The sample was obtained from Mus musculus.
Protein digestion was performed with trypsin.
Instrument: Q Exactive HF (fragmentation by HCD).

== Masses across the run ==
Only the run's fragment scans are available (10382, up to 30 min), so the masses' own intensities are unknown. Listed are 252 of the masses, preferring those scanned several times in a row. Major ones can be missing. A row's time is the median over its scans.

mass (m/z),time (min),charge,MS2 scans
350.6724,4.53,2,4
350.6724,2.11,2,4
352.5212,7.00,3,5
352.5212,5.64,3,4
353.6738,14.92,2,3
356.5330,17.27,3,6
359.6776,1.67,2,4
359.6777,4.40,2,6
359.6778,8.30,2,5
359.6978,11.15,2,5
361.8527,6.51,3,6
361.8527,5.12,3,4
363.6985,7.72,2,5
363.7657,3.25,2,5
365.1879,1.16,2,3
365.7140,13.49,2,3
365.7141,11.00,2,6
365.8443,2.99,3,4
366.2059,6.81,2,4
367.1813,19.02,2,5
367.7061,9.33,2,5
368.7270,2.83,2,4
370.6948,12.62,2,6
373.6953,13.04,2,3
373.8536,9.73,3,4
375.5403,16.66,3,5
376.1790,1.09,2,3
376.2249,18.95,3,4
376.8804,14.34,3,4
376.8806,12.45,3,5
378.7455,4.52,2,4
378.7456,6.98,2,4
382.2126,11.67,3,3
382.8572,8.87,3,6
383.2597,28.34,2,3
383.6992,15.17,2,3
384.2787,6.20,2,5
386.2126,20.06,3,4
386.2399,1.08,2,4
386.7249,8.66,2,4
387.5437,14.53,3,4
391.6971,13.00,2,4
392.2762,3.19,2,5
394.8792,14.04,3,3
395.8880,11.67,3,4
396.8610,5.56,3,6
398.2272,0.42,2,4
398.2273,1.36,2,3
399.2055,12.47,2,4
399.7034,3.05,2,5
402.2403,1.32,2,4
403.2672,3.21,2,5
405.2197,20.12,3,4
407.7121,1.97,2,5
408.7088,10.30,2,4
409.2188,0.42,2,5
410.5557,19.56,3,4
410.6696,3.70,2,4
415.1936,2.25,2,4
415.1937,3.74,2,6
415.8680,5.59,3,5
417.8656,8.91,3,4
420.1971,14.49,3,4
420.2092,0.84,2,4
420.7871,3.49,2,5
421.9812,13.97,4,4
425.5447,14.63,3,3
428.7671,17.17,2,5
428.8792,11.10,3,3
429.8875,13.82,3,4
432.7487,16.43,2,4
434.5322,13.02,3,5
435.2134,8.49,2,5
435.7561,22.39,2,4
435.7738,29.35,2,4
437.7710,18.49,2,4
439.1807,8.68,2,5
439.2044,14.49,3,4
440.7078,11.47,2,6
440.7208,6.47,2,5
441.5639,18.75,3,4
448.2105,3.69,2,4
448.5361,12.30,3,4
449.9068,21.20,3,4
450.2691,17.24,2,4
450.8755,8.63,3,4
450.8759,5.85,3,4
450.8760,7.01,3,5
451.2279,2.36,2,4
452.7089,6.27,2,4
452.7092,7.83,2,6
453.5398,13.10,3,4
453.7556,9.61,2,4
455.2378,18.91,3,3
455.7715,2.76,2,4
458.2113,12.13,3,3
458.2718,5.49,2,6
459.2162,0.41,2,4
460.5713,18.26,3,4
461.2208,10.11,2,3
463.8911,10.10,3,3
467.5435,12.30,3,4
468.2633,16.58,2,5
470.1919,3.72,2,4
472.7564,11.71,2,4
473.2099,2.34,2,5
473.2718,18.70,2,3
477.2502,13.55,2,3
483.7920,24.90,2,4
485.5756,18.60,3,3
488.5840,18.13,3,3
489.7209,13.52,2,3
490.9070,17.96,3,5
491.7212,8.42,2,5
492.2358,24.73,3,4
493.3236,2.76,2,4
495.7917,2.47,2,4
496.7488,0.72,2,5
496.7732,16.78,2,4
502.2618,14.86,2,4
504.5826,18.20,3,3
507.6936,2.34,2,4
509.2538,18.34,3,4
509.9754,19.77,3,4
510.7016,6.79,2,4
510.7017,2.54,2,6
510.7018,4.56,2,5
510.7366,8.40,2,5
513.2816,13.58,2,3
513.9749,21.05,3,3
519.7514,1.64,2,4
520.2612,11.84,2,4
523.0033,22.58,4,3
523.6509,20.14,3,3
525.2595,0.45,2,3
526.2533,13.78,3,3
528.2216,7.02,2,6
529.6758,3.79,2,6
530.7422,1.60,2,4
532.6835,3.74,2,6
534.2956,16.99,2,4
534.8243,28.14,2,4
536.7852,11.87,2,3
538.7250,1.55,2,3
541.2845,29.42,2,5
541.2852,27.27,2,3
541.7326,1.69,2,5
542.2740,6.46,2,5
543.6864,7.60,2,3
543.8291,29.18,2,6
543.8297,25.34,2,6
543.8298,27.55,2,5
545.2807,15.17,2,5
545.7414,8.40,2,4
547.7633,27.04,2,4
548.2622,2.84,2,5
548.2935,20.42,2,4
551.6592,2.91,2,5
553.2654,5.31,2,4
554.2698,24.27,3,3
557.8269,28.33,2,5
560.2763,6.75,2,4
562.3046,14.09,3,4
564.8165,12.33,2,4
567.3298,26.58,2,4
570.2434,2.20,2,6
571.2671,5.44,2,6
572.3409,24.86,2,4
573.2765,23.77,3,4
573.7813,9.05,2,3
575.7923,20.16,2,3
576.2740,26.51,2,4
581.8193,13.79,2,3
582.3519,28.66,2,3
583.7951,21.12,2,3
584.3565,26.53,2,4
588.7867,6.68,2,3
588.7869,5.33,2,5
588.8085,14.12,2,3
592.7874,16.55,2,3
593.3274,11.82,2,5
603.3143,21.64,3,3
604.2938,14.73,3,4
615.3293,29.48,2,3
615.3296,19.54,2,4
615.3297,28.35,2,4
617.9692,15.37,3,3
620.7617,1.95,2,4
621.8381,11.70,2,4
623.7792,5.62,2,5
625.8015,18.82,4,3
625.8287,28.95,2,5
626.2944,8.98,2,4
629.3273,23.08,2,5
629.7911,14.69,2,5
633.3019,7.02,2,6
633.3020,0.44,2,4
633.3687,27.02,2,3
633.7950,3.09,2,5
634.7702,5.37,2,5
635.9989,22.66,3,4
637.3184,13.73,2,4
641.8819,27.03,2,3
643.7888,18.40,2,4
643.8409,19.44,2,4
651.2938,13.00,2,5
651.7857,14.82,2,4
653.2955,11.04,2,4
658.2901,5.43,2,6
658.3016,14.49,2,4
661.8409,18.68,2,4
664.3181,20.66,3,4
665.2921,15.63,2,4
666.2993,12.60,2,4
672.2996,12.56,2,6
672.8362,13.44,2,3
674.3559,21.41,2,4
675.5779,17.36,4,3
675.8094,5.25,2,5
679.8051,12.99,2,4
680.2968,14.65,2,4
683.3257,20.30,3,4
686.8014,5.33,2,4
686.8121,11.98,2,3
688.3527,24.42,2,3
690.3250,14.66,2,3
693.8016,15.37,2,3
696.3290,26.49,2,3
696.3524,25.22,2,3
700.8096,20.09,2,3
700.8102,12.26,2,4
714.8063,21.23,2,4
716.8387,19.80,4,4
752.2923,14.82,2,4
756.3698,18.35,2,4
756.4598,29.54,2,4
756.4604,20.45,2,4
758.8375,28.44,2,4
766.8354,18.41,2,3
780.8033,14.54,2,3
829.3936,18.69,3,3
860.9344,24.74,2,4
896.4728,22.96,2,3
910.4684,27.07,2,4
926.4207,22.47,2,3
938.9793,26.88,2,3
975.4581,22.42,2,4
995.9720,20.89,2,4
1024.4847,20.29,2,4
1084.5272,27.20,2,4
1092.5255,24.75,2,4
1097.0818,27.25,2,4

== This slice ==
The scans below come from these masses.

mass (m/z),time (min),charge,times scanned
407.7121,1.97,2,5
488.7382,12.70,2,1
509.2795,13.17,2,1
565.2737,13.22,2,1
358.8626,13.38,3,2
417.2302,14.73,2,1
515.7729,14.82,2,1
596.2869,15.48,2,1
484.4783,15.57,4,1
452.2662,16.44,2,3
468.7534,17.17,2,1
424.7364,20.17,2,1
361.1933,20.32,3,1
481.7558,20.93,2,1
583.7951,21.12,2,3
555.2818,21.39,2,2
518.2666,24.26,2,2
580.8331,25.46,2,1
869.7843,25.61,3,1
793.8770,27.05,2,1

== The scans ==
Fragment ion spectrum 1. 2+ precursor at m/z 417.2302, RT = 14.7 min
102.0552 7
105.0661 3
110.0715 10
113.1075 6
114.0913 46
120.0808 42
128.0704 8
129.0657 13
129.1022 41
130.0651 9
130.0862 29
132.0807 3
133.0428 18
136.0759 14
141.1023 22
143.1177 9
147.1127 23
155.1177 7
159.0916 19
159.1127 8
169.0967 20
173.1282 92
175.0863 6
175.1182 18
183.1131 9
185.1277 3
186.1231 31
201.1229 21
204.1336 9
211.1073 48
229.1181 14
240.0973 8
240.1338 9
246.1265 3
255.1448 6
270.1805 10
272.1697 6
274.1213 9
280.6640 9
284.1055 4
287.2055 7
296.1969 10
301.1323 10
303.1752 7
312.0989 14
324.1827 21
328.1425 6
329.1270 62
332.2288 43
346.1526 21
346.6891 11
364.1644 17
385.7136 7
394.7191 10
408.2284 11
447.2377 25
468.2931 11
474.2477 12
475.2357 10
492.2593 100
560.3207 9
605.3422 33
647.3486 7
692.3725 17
Peak identities: immonium Y = 136.0759 | y1 = 175.1182 | a2 = 201.1229 | b2-H2O = 211.1073 | b2 = 229.1181 | y2-NH3 = 255.1448 | y2 = 272.1697 | y5^2 = 303.1752 | precursor-H2O^2 = 408.2284 | y4-H2O = 474.2477 | y4-NH3 = 475.2357 | y4 = 492.2593 | y5 = 605.3422
Suggested sequence: LDLGYPR
How sure: fairly confident

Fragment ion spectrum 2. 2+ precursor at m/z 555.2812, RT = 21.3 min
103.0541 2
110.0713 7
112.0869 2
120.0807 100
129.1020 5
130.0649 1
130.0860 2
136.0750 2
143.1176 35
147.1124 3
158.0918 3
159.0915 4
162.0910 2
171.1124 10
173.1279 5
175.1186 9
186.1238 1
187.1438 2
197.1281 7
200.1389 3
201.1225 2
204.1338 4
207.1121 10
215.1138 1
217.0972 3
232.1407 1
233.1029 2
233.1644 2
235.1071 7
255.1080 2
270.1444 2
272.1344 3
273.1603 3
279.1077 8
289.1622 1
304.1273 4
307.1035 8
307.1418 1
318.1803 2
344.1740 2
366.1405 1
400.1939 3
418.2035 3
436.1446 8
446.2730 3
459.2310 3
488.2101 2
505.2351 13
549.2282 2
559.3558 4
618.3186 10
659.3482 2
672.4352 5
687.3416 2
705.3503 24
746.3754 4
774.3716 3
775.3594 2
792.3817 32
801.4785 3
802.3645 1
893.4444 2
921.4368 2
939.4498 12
Peak identities: immonium R-NH3 = 112.0869 | immonium F = 120.0807 | a2 = 143.1176 | y1-NH3 = 158.0918 | b2 = 171.1124 | internal-SL-CO = 173.1279 | y1 = 175.1186 | internal-SL = 201.1225 | internal-FS-CO = 207.1121 | internal-FS-H2O = 217.0972 | internal-FS = 235.1071 | y2-NH3 = 272.1344 | y2 = 289.1622 | b3 = 318.1803 | y6-H2O^2 = 344.1740 | y3-H2O = 400.1939 | y3 = 418.2035 | y4-NH3 = 488.2101 | y4 = 505.2351 | y5 = 618.3186 | y6-H2O = 687.3416 | y6 = 705.3503 | y7-H2O = 774.3716 | y7-NH3 = 775.3594 | y7 = 792.3817 | y8-H2O = 921.4368 | y8 = 939.4498
Suggested sequence: GLFSSLST[+27.9949]NR
How sure: fairly confident

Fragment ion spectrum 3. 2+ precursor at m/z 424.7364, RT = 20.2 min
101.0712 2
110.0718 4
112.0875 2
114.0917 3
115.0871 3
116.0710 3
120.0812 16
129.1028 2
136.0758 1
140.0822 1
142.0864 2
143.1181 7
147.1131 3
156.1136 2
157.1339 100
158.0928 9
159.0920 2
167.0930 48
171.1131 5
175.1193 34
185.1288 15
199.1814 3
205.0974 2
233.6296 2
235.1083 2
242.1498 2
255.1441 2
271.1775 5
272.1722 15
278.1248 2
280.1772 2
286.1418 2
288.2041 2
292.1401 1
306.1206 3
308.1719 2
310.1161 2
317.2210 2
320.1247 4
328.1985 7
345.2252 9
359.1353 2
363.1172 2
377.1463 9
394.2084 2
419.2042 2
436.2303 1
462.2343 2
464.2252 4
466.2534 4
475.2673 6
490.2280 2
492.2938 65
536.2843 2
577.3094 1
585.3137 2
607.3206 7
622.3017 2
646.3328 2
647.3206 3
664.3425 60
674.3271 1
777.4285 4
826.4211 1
Peak identities: immonium R-NH3 = 112.0875 | immonium F = 120.0812 | internal-LG-CO = 143.1181 | a2 = 157.1339 | y1-NH3 = 158.0928 | internal-LG = 171.1131 | y1 = 175.1193 | b2 = 185.1288 | internal-FG = 205.0974 | b3 = 242.1498 | y2-NH3 = 271.1775 | internal-LGD = 286.1418 | y2 = 288.2041 | internal-GDF = 320.1247 | y3-NH3 = 328.1985 | y3 = 345.2252 | internal-GDFG = 377.1463 | y4-NH3 = 475.2673 | y4 = 492.2938 | y5 = 607.3206 | y6-H2O = 646.3328 | y6-NH3 = 647.3206 | y6 = 664.3425 | y7 = 777.4285
Suggested sequence: ALGDFGIR
How sure: confident

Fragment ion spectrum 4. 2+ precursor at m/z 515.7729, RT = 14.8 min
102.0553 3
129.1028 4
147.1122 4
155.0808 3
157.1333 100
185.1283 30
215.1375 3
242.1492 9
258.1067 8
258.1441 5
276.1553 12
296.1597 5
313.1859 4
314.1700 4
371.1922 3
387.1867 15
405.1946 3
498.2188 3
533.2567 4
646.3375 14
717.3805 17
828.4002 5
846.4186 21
Peak identities: immonium E = 102.0553 | y1-H2O = 129.1028 | y1 = 147.1122 | a2 = 157.1333 | b2 = 185.1283 | internal-LQ = 242.1492 | internal-QE = 258.1067 | y2-H2O = 258.1441 | y2 = 276.1553 | b3-H2O = 296.1597 | internal-ALQ = 313.1859 | b3 = 314.1700 | internal-LQE = 371.1922 | y3-H2O = 387.1867 | y3 = 405.1946 | y4 = 533.2567 | y5 = 646.3375 | y6 = 717.3805 | y7-H2O = 828.4002 | y7 = 846.4186
Suggested sequence: ALEALQEEK
How sure: confident

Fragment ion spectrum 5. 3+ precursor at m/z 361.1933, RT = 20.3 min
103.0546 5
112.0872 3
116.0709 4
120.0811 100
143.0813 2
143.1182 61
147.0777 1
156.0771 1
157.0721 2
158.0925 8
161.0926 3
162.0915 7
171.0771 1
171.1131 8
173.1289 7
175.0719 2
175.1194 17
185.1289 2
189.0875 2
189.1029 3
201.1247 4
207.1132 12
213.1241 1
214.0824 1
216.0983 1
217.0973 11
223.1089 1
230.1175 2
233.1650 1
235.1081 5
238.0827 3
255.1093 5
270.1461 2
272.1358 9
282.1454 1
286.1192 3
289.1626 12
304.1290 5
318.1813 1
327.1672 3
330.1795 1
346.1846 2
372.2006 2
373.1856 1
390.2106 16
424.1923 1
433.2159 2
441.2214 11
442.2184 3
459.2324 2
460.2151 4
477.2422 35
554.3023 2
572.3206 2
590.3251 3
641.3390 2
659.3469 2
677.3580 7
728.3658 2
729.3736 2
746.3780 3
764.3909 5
Relative to scan 2, this peptide measures about 27.99 Da lighter. Recurring here: that scan's b2, b3, y1 and y2. Moved by the same mass: scan 2's y3 to 390.2106, y4 to 477.2422, y5 to 590.3251, y6 to 677.3580, y7 to 764.3909.
Peak identities: immonium R-NH3 = 112.0872 | immonium F = 120.0811 | a2 = 143.1182 | internal-SS-CO = 147.0777 | y1-NH3 = 158.0925 | internal-ST-CO = 161.0926 | internal-ST-H2O = 171.0771 | b2 = 171.1131 | internal-SL-CO = 173.1289 | internal-SS = 175.0719 | y1 = 175.1194 | internal-ST = 189.0875 | internal-SL = 201.1247 | internal-FS-CO = 207.1132 | internal-TN = 216.0983 | internal-FS-H2O = 217.0973 | y4-H2O^2 = 230.1175 | internal-FS = 235.1081 | y2-NH3 = 272.1358 | y2 = 289.1626 | b3 = 318.1813 | y6-H2O^2 = 330.1795 | y3-H2O = 372.2006 | y3-NH3 = 373.1856 | y3 = 390.2106 | y4-H2O = 459.2324 | y4-NH3 = 460.2151 | y4 = 477.2422 | y5-H2O = 572.3206 | y5 = 590.3251 | y6-H2O = 659.3469 | y6 = 677.3580 | y7-H2O = 746.3780 | y7 = 764.3909
Suggested sequence: GLFSSLSTNR
How sure: confident

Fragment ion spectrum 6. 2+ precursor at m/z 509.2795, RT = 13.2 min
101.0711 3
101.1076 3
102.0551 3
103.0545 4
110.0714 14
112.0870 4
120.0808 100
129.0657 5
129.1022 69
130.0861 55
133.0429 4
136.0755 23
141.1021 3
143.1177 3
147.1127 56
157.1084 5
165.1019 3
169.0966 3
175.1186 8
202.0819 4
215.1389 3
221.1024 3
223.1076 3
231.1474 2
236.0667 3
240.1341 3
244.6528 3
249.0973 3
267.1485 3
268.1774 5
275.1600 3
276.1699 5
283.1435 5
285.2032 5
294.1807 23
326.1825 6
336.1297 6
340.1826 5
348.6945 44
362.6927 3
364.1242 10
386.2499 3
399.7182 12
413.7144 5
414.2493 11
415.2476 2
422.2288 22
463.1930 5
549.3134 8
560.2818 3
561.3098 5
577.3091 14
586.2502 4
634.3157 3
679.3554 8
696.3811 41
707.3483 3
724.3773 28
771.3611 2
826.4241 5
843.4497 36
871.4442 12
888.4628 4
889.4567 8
Peak identities: immonium K = 101.1076 | immonium E = 102.0551 | immonium R-NH3 = 112.0870 | immonium F = 120.0808 | y1-H2O = 129.1022 | y1-NH3 = 130.0861 | immonium Y = 136.0755 | y1 = 147.1127 | b2-NH3 = 268.1774 | y2-H2O = 276.1699 | b2 = 285.2032 | y2 = 294.1807 | b5^2 = 362.6927 | a3 = 386.2499 | b3 = 414.2493 | a4 = 549.3134 | b4-NH3 = 560.2818 | b4 = 577.3091 | a5 = 696.3811 | b5-NH3 = 707.3483 | b5 = 724.3773 | a6 = 843.4497 | b6 = 871.4442
Suggested sequence: RKEYFFK
How sure: fairly confident

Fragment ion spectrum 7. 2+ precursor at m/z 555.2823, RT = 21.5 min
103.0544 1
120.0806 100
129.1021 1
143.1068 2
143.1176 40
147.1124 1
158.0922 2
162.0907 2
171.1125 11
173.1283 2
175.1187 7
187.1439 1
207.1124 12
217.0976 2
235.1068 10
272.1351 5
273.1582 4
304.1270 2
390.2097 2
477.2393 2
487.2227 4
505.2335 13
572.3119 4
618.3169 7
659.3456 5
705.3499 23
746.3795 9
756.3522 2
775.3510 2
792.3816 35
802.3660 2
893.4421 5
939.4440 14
Same precursor as scan 2 and at about the same time. A modification may sit on another residue here, which would move the fragments between the two sites. Recurring here: that scan's b2, y1, y4, y5, y6, y7 and y8.
Peak identities: immonium F = 120.0806 | a2 = 143.1176 | y1-NH3 = 158.0922 | b2 = 171.1125 | y1 = 175.1187 | internal-FS-CO = 207.1124 | internal-FS-H2O = 217.0976 | internal-FS = 235.1068 | y2-NH3 = 272.1351 | y3 = 390.2097 | y4-H2O = 487.2227 | y4 = 505.2335 | y5 = 618.3169 | y6 = 705.3499 | y7-NH3 = 775.3510 | y7 = 792.3816 | y8 = 939.4440
Suggested sequence: GLFSSLS[+27.9949]TNR
How sure: fairly confident
Next best: GLFSSLST[+27.9949]NR - doubtful

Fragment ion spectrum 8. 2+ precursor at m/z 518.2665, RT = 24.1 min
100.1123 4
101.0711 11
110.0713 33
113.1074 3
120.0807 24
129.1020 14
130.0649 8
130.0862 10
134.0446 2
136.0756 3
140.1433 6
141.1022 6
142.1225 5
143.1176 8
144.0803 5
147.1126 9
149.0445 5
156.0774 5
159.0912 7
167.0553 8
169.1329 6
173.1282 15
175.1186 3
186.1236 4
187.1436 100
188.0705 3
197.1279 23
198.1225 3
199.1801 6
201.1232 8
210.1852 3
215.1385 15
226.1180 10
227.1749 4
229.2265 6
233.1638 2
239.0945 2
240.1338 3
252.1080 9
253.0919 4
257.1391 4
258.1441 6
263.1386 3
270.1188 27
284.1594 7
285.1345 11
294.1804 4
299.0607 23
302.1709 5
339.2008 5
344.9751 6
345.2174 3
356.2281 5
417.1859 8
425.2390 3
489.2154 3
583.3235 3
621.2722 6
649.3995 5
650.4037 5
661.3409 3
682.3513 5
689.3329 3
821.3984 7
Peak identities: immonium H = 110.0713 | immonium F = 120.0807 | internal-LS-CO = 173.1282 | a2 = 187.1436 | b2-H2O = 197.1279 | internal-LS = 201.1232 | b2 = 215.1385 | internal-SLG-H2O = 240.1338 | y2-H2O = 252.1080 | y2-NH3 = 253.0919 | internal-FH-CO = 257.1391 | internal-SLG = 258.1441 | y2 = 270.1188 | b3-H2O = 284.1594 | internal-FH = 285.1345 | b3 = 302.1709 | y3 = 417.1859 | y5 = 621.2722 | y7 = 821.3984
Suggested sequence: TLSLGFFHN
How sure: confident

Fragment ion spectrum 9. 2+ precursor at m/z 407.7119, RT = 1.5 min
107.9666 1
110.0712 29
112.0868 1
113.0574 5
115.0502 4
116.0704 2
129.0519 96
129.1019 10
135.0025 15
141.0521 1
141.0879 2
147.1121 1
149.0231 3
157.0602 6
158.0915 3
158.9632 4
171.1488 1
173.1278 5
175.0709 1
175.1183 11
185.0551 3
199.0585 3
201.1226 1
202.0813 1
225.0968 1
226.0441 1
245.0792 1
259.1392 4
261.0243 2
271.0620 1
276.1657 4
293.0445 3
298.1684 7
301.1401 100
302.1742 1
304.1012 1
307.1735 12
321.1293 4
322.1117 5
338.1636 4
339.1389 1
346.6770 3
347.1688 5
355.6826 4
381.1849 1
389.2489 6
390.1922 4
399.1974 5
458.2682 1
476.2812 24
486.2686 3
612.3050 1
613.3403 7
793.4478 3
Peak identities: immonium H = 110.0712 | immonium R-NH3 = 112.0868 | y1-NH3 = 158.0915 | y1 = 175.1183 | b2-NH3 = 185.0551 | b2 = 202.0813 | y2-NH3 = 259.1392 | y2 = 276.1657 | y5-H2O^2 = 298.1684 | y5^2 = 307.1735 | b3-H2O = 321.1293 | b3-NH3 = 322.1117 | b3 = 339.1389 | y6-NH3^2 = 355.6826 | y3 = 389.2489 | precursor-NH3^2 = 399.1974 | y4-H2O = 458.2682 | y4 = 476.2812 | y5 = 613.3403
Suggested sequence: SNHSLTR
How sure: confident

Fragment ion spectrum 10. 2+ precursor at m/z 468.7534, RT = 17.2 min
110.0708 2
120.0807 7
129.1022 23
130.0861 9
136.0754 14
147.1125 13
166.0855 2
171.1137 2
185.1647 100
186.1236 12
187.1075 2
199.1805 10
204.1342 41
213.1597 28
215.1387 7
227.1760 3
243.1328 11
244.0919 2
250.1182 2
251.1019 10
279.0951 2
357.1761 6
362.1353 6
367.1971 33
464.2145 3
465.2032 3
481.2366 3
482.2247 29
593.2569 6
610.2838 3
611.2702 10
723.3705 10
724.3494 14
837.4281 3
Peak identities: y1-H2O = 129.1022 | y1-NH3 = 130.0861 | immonium Y = 136.0754 | y1 = 147.1125 | a2 = 185.1647 | y2-H2O = 186.1236 | y2-NH3 = 187.1075 | internal-LL-CO = 199.1805 | y2 = 204.1342 | b2 = 213.1597 | internal-LE-CO = 215.1387 | internal-LL = 227.1760 | internal-LE = 243.1328 | internal-N[+0.9840]Y-CO = 251.1019 | internal-N[+0.9840]Y = 279.0951 | y3 = 367.1971 | y4-H2O = 464.2145 | y4 = 482.2247 | y5-H2O = 593.2569 | y5 = 611.2702 | y6 = 724.3494 | y7 = 837.4281
Suggested sequence: VLLEN[+0.9840]YGK
How sure: confident

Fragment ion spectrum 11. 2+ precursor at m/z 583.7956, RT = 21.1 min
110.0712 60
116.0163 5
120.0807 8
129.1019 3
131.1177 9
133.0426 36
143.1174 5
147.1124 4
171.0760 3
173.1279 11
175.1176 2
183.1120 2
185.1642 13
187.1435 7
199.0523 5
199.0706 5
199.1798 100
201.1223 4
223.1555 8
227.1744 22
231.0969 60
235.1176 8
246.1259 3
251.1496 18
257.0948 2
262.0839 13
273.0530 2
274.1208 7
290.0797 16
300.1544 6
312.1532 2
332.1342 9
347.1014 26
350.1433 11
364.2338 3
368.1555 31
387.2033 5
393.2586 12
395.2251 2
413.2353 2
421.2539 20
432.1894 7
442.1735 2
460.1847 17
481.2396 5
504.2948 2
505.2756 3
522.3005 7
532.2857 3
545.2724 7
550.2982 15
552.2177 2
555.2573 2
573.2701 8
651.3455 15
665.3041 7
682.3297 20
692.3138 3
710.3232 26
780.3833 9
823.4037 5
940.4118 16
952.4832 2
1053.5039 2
Peak identities: immonium H = 110.0712 | immonium C(cam) = 133.0426 | a2 = 199.1798 | internal-LH-CO = 223.1555 | b2 = 227.1744 | y2 = 231.0969 | internal-HP = 235.1176 | internal-LC[+57.0215]-CO = 246.1259 | internal-LH = 251.1496 | internal-C[+57.0215]E-CO = 262.0839 | internal-LC[+57.0215] = 274.1208 | internal-C[+57.0215]E = 290.0797 | internal-EGL = 300.1544 | internal-C[+57.0215]EG = 347.1014 | y3-H2O = 350.1433 | internal-LLH = 364.2338 | y3 = 368.1555 | b3 = 387.2033 | internal-EGLL = 413.2353 | internal-GLLH = 421.2539 | internal-LC[+57.0215]EG = 460.1847 | y4 = 481.2396 | a5 = 545.2724 | b5-H2O = 555.2573 | b5 = 573.2701 | y6 = 651.3455 | y7 = 780.3833 | y8 = 940.4118 | y9 = 1053.5039
Suggested sequence: LLC[+57.0215]EGLLHPD
How sure: confident

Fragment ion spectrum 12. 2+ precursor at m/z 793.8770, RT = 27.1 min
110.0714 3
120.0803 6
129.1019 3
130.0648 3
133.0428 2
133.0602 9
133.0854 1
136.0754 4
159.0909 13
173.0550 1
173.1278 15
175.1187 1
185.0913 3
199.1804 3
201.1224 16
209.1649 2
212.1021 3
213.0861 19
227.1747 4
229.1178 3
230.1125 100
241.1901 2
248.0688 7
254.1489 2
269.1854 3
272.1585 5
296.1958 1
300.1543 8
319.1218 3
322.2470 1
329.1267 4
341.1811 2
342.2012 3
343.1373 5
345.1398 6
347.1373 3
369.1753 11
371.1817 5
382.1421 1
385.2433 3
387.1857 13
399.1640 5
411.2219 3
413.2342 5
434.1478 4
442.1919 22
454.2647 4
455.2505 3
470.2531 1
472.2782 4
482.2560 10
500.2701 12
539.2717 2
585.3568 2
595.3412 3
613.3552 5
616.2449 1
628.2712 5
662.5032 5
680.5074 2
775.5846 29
Peak identities: immonium C(cam) = 133.0428 | y1 = 133.0602 | immonium W = 159.0909 | a2 = 173.1278 | internal-LI-CO = 199.1804 | b2 = 201.1224 | y2-H2O = 212.1021 | y2-NH3 = 213.0861 | internal-LI = 227.1747 | internal-DL = 229.1178 | y2 = 230.1125 | internal-SC[+57.0215] = 248.0688 | b3-H2O = 254.1489 | b3 = 272.1585 | internal-LAD = 300.1543 | internal-VSC[+57.0215]-H2O = 329.1267 | internal-DLI = 342.2012 | y3 = 345.1398 | internal-VSC[+57.0215] = 347.1373 | b4-H2O = 369.1753 | b4 = 387.1857 | internal-WPD = 399.1640 | internal-SC[+57.0215]W = 434.1478 | y4 = 442.1919 | a5 = 472.2782 | b5-H2O = 482.2560 | b5 = 500.2701 | a6 = 585.3568 | b6-H2O = 595.3412 | b6 = 613.3552 | y5 = 628.2712
Suggested sequence: SLADLIVSC[+57.0215]WPDPN
How sure: confident

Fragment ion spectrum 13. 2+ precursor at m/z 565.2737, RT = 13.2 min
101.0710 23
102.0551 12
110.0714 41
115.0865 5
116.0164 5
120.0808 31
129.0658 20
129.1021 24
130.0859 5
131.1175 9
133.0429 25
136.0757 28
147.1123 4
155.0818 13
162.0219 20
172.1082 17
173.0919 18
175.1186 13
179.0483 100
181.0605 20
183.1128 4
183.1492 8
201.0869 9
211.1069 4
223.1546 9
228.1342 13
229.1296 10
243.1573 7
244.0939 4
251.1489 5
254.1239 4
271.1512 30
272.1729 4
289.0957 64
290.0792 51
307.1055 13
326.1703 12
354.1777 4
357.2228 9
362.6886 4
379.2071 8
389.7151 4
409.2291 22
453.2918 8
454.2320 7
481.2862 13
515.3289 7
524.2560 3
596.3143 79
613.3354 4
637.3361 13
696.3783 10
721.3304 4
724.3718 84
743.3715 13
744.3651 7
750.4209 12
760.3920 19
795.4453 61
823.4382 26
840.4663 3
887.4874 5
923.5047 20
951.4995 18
Peak identities: immonium Q = 101.0710 | immonium C(cam) = 133.0429 | y1 = 179.0483 | a3 = 243.1573 | b3-NH3 = 254.1239 | b3 = 271.1512 | y2-H2O = 289.0957 | y2-NH3 = 290.0792 | y2 = 307.1055 | internal-PLD = 326.1703 | b7-NH3^2 = 354.1777 | b7^2 = 362.6886 | a5 = 453.2918 | internal-PLDQ = 454.2320 | b5 = 481.2862 | b6 = 596.3143 | a7 = 696.3783 | b7 = 724.3718 | a8 = 795.4453 | b8 = 823.4382 | a9 = 923.5047 | b9 = 951.4995
Suggested sequence: GGRPLDQVQC[+57.0215]
How sure: confident

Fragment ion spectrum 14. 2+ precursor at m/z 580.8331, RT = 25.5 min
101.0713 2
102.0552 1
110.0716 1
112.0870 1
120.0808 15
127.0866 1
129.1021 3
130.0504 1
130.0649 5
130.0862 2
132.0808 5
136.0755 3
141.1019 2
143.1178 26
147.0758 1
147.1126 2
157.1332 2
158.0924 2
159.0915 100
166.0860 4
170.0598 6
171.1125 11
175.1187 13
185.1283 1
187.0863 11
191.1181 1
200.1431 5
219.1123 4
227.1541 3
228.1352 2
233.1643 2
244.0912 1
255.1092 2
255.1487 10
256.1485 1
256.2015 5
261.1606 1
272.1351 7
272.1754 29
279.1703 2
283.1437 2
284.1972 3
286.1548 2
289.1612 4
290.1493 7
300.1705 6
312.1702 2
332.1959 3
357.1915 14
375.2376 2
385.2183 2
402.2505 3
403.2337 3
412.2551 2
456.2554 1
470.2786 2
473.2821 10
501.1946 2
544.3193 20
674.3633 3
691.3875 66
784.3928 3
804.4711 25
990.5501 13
Peak identities: immonium R-NH3 = 112.0870 | immonium F = 120.0808 | a2 = 143.1178 | internal-AI-CO = 157.1332 | y1-NH3 = 158.0924 | immonium W = 159.0915 | b2 = 171.1125 | y1 = 175.1187 | internal-AI = 185.1283 | internal-FA-CO = 191.1181 | internal-FA = 219.1123 | internal-IN = 228.1352 | internal-IF-CO = 233.1643 | internal-IF = 261.1606 | y2-NH3 = 272.1351 | internal-WI-CO = 272.1754 | internal-VW = 286.1548 | y2 = 289.1612 | internal-FAA = 290.1493 | internal-WI = 300.1705 | internal-IFA = 332.1959 | b3 = 357.1915 | y3-NH3 = 385.2183 | internal-IFAA = 403.2337 | y4-NH3 = 456.2554 | b4 = 470.2786 | y4 = 473.2821 | y5 = 544.3193 | y6-NH3 = 674.3633 | y6 = 691.3875 | y7 = 804.4711 | y8 = 990.5501
Suggested sequence: AVWIFAAINR
How sure: confident

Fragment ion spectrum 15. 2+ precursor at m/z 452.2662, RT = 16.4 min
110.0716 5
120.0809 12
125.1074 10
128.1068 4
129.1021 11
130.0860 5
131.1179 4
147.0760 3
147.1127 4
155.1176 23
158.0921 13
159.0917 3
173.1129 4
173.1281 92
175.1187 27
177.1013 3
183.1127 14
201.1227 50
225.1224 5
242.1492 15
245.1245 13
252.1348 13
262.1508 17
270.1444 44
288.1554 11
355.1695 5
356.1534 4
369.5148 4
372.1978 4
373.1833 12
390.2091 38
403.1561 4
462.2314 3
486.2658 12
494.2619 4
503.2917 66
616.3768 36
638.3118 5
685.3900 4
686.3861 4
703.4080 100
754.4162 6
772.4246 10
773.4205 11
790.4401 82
Peak identities: y1-NH3 = 158.0921 | a2 = 173.1281 | y1 = 175.1187 | b2-H2O = 183.1127 | b2 = 201.1227 | internal-LQ = 242.1492 | y2-NH3 = 245.1245 | y2 = 262.1508 | b3-H2O = 270.1444 | b3 = 288.1554 | y3-H2O = 372.1978 | y3-NH3 = 373.1833 | y3 = 390.2091 | y4-NH3 = 486.2658 | y4 = 503.2917 | y5 = 616.3768 | y6-NH3 = 686.3861 | y6 = 703.4080 | y7-H2O = 772.4246 | y7-NH3 = 773.4205 | y7 = 790.4401
Suggested sequence: LSSLLQSR
How sure: confident

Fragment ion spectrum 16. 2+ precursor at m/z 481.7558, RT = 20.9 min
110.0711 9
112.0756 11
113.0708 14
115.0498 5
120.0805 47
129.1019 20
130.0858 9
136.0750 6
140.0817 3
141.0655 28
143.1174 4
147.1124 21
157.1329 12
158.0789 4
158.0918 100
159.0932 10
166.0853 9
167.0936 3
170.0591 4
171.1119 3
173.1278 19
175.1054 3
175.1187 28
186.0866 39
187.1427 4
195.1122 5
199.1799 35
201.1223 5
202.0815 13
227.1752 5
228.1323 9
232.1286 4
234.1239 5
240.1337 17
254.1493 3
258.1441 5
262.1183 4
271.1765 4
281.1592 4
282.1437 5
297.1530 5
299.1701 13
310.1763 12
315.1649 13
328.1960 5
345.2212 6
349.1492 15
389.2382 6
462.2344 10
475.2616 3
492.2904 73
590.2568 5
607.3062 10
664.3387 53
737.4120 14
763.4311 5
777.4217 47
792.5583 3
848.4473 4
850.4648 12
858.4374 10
Relative to scan 3, this peptide measures about 114.04 Da heavier. Recurring here: scan 3's y1, y3, y4, y6 and y7. Shifted by that mass: that scan's b2 to 299.1701 (b3 here).
Peak identities: immonium F = 120.0805 | internal-LG-CO = 143.1174 | a2 = 158.0918 | a2 isotope = 159.0932 | internal-LG = 171.1119 | y1 = 175.1187 | b2 = 186.0866 | a3 = 271.1765 | b3-H2O = 281.1592 | b3-NH3 = 282.1437 | b3 = 299.1701 | y3-NH3 = 328.1960 | y3 = 345.2212 | y4-NH3 = 475.2616 | y4 = 492.2904 | y6 = 664.3387 | y7 = 777.4217
Suggested sequence: NALGDFGIR
How sure: confident

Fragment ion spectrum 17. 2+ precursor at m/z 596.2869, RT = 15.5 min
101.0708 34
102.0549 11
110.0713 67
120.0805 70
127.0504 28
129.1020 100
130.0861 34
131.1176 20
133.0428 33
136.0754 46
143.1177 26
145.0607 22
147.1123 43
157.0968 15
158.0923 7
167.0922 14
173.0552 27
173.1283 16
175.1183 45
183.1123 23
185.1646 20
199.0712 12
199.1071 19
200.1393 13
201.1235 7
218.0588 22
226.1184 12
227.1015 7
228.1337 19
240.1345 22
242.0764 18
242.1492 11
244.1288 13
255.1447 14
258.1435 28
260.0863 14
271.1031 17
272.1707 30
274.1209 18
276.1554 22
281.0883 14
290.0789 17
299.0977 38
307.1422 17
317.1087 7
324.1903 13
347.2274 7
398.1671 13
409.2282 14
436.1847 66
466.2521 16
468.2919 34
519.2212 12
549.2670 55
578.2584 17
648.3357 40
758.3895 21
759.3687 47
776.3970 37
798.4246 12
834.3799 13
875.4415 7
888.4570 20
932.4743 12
Peak identities: immonium Q = 101.0708 | immonium E = 102.0549 | y1-H2O = 129.1020 | y1-NH3 = 130.0861 | immonium C(cam) = 133.0428 | a2 = 145.0607 | y1 = 147.1123 | b2 = 173.0552 | internal-SGV-H2O = 226.1184 | b3-H2O = 242.0764 | internal-SGV = 244.1288 | y2-H2O = 258.1435 | b3 = 260.0863 | y2 = 276.1554 | b4-H2O = 299.0977 | b4 = 317.1087 | b5-H2O = 398.1671 | y3 = 436.1847 | y4 = 549.2670 | y5 = 648.3357 | y6-H2O = 758.3895 | y6-NH3 = 759.3687 | y6 = 776.3970 | y8 = 932.4743
Suggested sequence: GDSGVQVLC[+57.0215]EK
How sure: confident

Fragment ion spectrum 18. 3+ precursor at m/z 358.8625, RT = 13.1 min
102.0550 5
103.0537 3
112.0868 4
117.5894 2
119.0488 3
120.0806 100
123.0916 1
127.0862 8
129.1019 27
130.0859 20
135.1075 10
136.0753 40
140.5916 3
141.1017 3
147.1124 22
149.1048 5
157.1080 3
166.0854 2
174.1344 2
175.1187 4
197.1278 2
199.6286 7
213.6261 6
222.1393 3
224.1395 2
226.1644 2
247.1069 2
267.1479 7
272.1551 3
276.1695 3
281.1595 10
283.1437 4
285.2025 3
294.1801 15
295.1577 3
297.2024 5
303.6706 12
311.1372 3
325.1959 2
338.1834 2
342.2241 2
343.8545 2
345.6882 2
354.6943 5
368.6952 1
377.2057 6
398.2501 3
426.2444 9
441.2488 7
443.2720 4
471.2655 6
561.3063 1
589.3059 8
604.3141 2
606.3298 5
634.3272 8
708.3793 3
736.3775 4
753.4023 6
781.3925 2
Compared with scan 6, this peptide measures about 57.02 Da heavier. The peaks in common include scan 6's y1 and y2. Shifted by that mass: that scan's b2 to 342.2241, b3 to 471.2655, b4 to 634.3272, b5 to 781.3925.
Peak identities: immonium E = 102.0550 | immonium R-NH3 = 112.0868 | immonium F = 120.0806 | y1-H2O = 129.1019 | y1-NH3 = 130.0859 | immonium Y = 136.0753 | y1 = 147.1124 | y2-H2O = 276.1695 | internal-YF-CO = 283.1437 | y2 = 294.1801 | internal-YF = 311.1372 | b2-NH3 = 325.1959 | b2 = 342.2241 | y3 = 441.2488 | a3 = 443.2720 | b3 = 471.2655 | y4 = 604.3141 | a4 = 606.3298 | b4 = 634.3272 | a5 = 753.4023 | b5 = 781.3925
Suggested sequence: RK[+57.0215]EYFFK
How sure: leaning

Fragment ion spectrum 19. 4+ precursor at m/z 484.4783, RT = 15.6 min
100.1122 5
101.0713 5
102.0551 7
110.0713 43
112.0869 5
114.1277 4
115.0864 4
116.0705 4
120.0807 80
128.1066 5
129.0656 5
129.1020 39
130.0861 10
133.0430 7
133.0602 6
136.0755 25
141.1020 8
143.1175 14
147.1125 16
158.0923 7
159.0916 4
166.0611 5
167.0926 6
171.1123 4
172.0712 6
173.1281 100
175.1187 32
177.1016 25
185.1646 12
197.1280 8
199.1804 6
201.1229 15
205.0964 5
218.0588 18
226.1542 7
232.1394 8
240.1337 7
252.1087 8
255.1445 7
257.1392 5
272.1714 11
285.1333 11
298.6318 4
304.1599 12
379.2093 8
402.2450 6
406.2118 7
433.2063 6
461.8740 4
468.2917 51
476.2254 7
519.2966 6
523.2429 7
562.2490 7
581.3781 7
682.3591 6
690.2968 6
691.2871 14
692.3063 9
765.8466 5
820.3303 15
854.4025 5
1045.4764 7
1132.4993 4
Peak identities: immonium E = 102.0551 | immonium H = 110.0713 | immonium R-NH3 = 112.0869 | immonium F = 120.0807 | internal-LG-CO = 143.1175 | y1-NH3 = 158.0923 | internal-LG = 171.1123 | a2 = 173.1281 | y1 = 175.1187 | internal-GF-CO = 177.1016 | b2 = 201.1229 | internal-GF = 205.0964 | internal-PK = 226.1542 | b3-H2O = 240.1337 | internal-HN = 252.1087 | internal-FH-CO = 257.1392 | internal-FH = 285.1333 | y2 = 304.1599 | y3 = 433.2063 | y11^3 = 461.8740 | y8^2 = 523.2429 | y4 = 562.2490 | y5 = 691.2871 | y11^2 = 692.3063 | y12^2 = 765.8466 | y6 = 820.3303 | y8 = 1045.4764 | y9 = 1132.4993
Suggested sequence: SLGFFHNSPKEEEEER
How sure: confident

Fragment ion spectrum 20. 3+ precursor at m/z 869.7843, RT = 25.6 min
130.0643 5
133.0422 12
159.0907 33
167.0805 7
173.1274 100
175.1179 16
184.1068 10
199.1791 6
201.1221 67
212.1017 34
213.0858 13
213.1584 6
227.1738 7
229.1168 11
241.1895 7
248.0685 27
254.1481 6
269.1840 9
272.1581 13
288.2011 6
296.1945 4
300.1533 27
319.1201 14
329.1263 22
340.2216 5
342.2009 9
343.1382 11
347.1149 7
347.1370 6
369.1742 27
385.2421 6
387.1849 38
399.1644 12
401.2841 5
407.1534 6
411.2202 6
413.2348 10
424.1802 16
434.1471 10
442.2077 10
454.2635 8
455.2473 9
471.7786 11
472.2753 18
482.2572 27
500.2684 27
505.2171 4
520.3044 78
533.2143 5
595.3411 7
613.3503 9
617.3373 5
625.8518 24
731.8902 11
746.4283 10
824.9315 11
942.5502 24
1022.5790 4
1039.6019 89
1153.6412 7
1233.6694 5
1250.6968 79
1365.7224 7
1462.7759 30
Against scan 12, this peptide measures about 1020.59 Da heavier. The peaks in common include scan 12's b2, b3, b4, b5 and b6. Moved by the same mass: that scan's y1 to 1153.6412 (y9 here), y2 to 1250.6968 (y10 here), y3 to 1365.7224 (y11 here), y4 to 1462.7759 (y12 here).
Peak identities: immonium C(cam) = 133.0422 | immonium W = 159.0907 | a2 = 173.1274 | y1 = 175.1179 | internal-PN-CO = 184.1068 | internal-LI-CO = 199.1791 | b2 = 201.1221 | internal-PN = 212.1017 | internal-PD = 213.0858 | internal-IV = 213.1584 | internal-LI = 227.1738 | internal-DL = 229.1168 | internal-SC[+57.0215] = 248.0685 | b3-H2O = 254.1481 | b3 = 272.1581 | y2 = 288.2011 | internal-LAD = 300.1533 | internal-C[+57.0215]W-CO = 319.1201 | internal-VSC[+57.0215]-H2O = 329.1263 | internal-DLI = 342.2009 | internal-C[+57.0215]W = 347.1149 | internal-VSC[+57.0215] = 347.1370 | b4-H2O = 369.1742 | b4 = 387.1849 | internal-WPD = 399.1644 | y3 = 401.2841 | internal-LADL = 413.2348 | internal-PDPN = 424.1802 | internal-SC[+57.0215]W = 434.1471 | y7^2 = 471.7786 | a5 = 472.2753 | b5-H2O = 482.2572 | b5 = 500.2684 | y8^2 = 520.3044 | internal-VSC[+57.0215]W = 533.2143 | b6-H2O = 595.3411 | b6 = 613.3503 | y10-NH3^2 = 617.3373 | y10^2 = 625.8518 | y12^2 = 731.8902 | y5 = 746.4283 | y13^2 = 824.9315 | y7 = 942.5502 | y8-NH3 = 1022.5790 | y8 = 1039.6019 | y9 = 1153.6412 | y10-NH3 = 1233.6694 | y10 = 1250.6968 | y11 = 1365.7224 | y12 = 1462.7759
Suggested sequence: SLADLIVSC[+57.0215]WPDPNPPVC[+57.0215]K[+57.0215]ILR
How sure: fairly confident

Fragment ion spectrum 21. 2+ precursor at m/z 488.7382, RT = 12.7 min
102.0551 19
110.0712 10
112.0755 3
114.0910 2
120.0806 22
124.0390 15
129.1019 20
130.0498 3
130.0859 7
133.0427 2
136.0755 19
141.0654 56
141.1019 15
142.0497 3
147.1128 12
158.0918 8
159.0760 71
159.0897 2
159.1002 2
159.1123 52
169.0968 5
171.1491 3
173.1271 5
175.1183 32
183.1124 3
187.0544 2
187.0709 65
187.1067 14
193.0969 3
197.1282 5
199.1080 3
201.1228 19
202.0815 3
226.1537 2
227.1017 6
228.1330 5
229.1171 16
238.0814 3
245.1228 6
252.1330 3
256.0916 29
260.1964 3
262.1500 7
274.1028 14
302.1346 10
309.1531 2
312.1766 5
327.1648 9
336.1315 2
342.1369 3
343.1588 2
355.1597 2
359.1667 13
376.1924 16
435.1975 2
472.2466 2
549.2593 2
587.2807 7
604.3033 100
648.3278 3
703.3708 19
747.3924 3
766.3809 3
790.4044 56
Peak identities: immonium E = 102.0551 | y1-NH3 = 158.0918 | a2 = 159.0760 | internal-SV-CO = 159.1123 | internal-SV-H2O = 169.0968 | y1 = 175.1183 | b2 = 187.0709 | internal-SV = 187.1067 | internal-DL-CO = 201.1228 | internal-NS = 202.0815 | internal-LN = 228.1330 | internal-DL = 229.1171 | y2-NH3 = 245.1228 | b3-H2O = 256.0916 | y2 = 262.1500 | b3 = 274.1028 | internal-SVD = 302.1346 | internal-DLN = 343.1588 | b4-H2O = 355.1597 | y3-NH3 = 359.1667 | y3 = 376.1924 | y4-NH3 = 472.2466 | y5-NH3 = 587.2807 | y5 = 604.3033 | y6 = 703.3708 | y7 = 790.4044
Suggested sequence: GESVDLNSR
How sure: confident

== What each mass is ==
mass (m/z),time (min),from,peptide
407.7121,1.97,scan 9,SNHSLTR
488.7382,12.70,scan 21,GESVDLNSR
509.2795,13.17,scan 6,RKEYFFK
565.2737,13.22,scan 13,GGRPLDQVQC[+57.0215]
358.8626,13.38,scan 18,RK[+57.0215]EYFFK (uncertain)
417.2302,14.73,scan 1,LDLGYPR
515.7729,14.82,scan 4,ALEALQEEK
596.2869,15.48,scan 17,GDSGVQVLC[+57.0215]EK
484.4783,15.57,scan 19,SLGFFHNSPKEEEEER
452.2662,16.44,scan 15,LSSLLQSR
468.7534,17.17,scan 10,VLLEN[+0.9840]YGK
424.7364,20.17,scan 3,ALGDFGIR
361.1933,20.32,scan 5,GLFSSLSTNR
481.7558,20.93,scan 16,NALGDFGIR
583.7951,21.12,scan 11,LLC[+57.0215]EGLLHPD
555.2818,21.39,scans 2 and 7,GLFSSLST[+27.9949]NR
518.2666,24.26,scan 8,TLSLGFFHN
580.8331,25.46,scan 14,AVWIFAAINR
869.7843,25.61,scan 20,SLADLIVSC[+57.0215]WPDPNPPVC[+57.0215]K[+57.0215]ILR
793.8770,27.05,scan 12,SLADLIVSC[+57.0215]WPDPN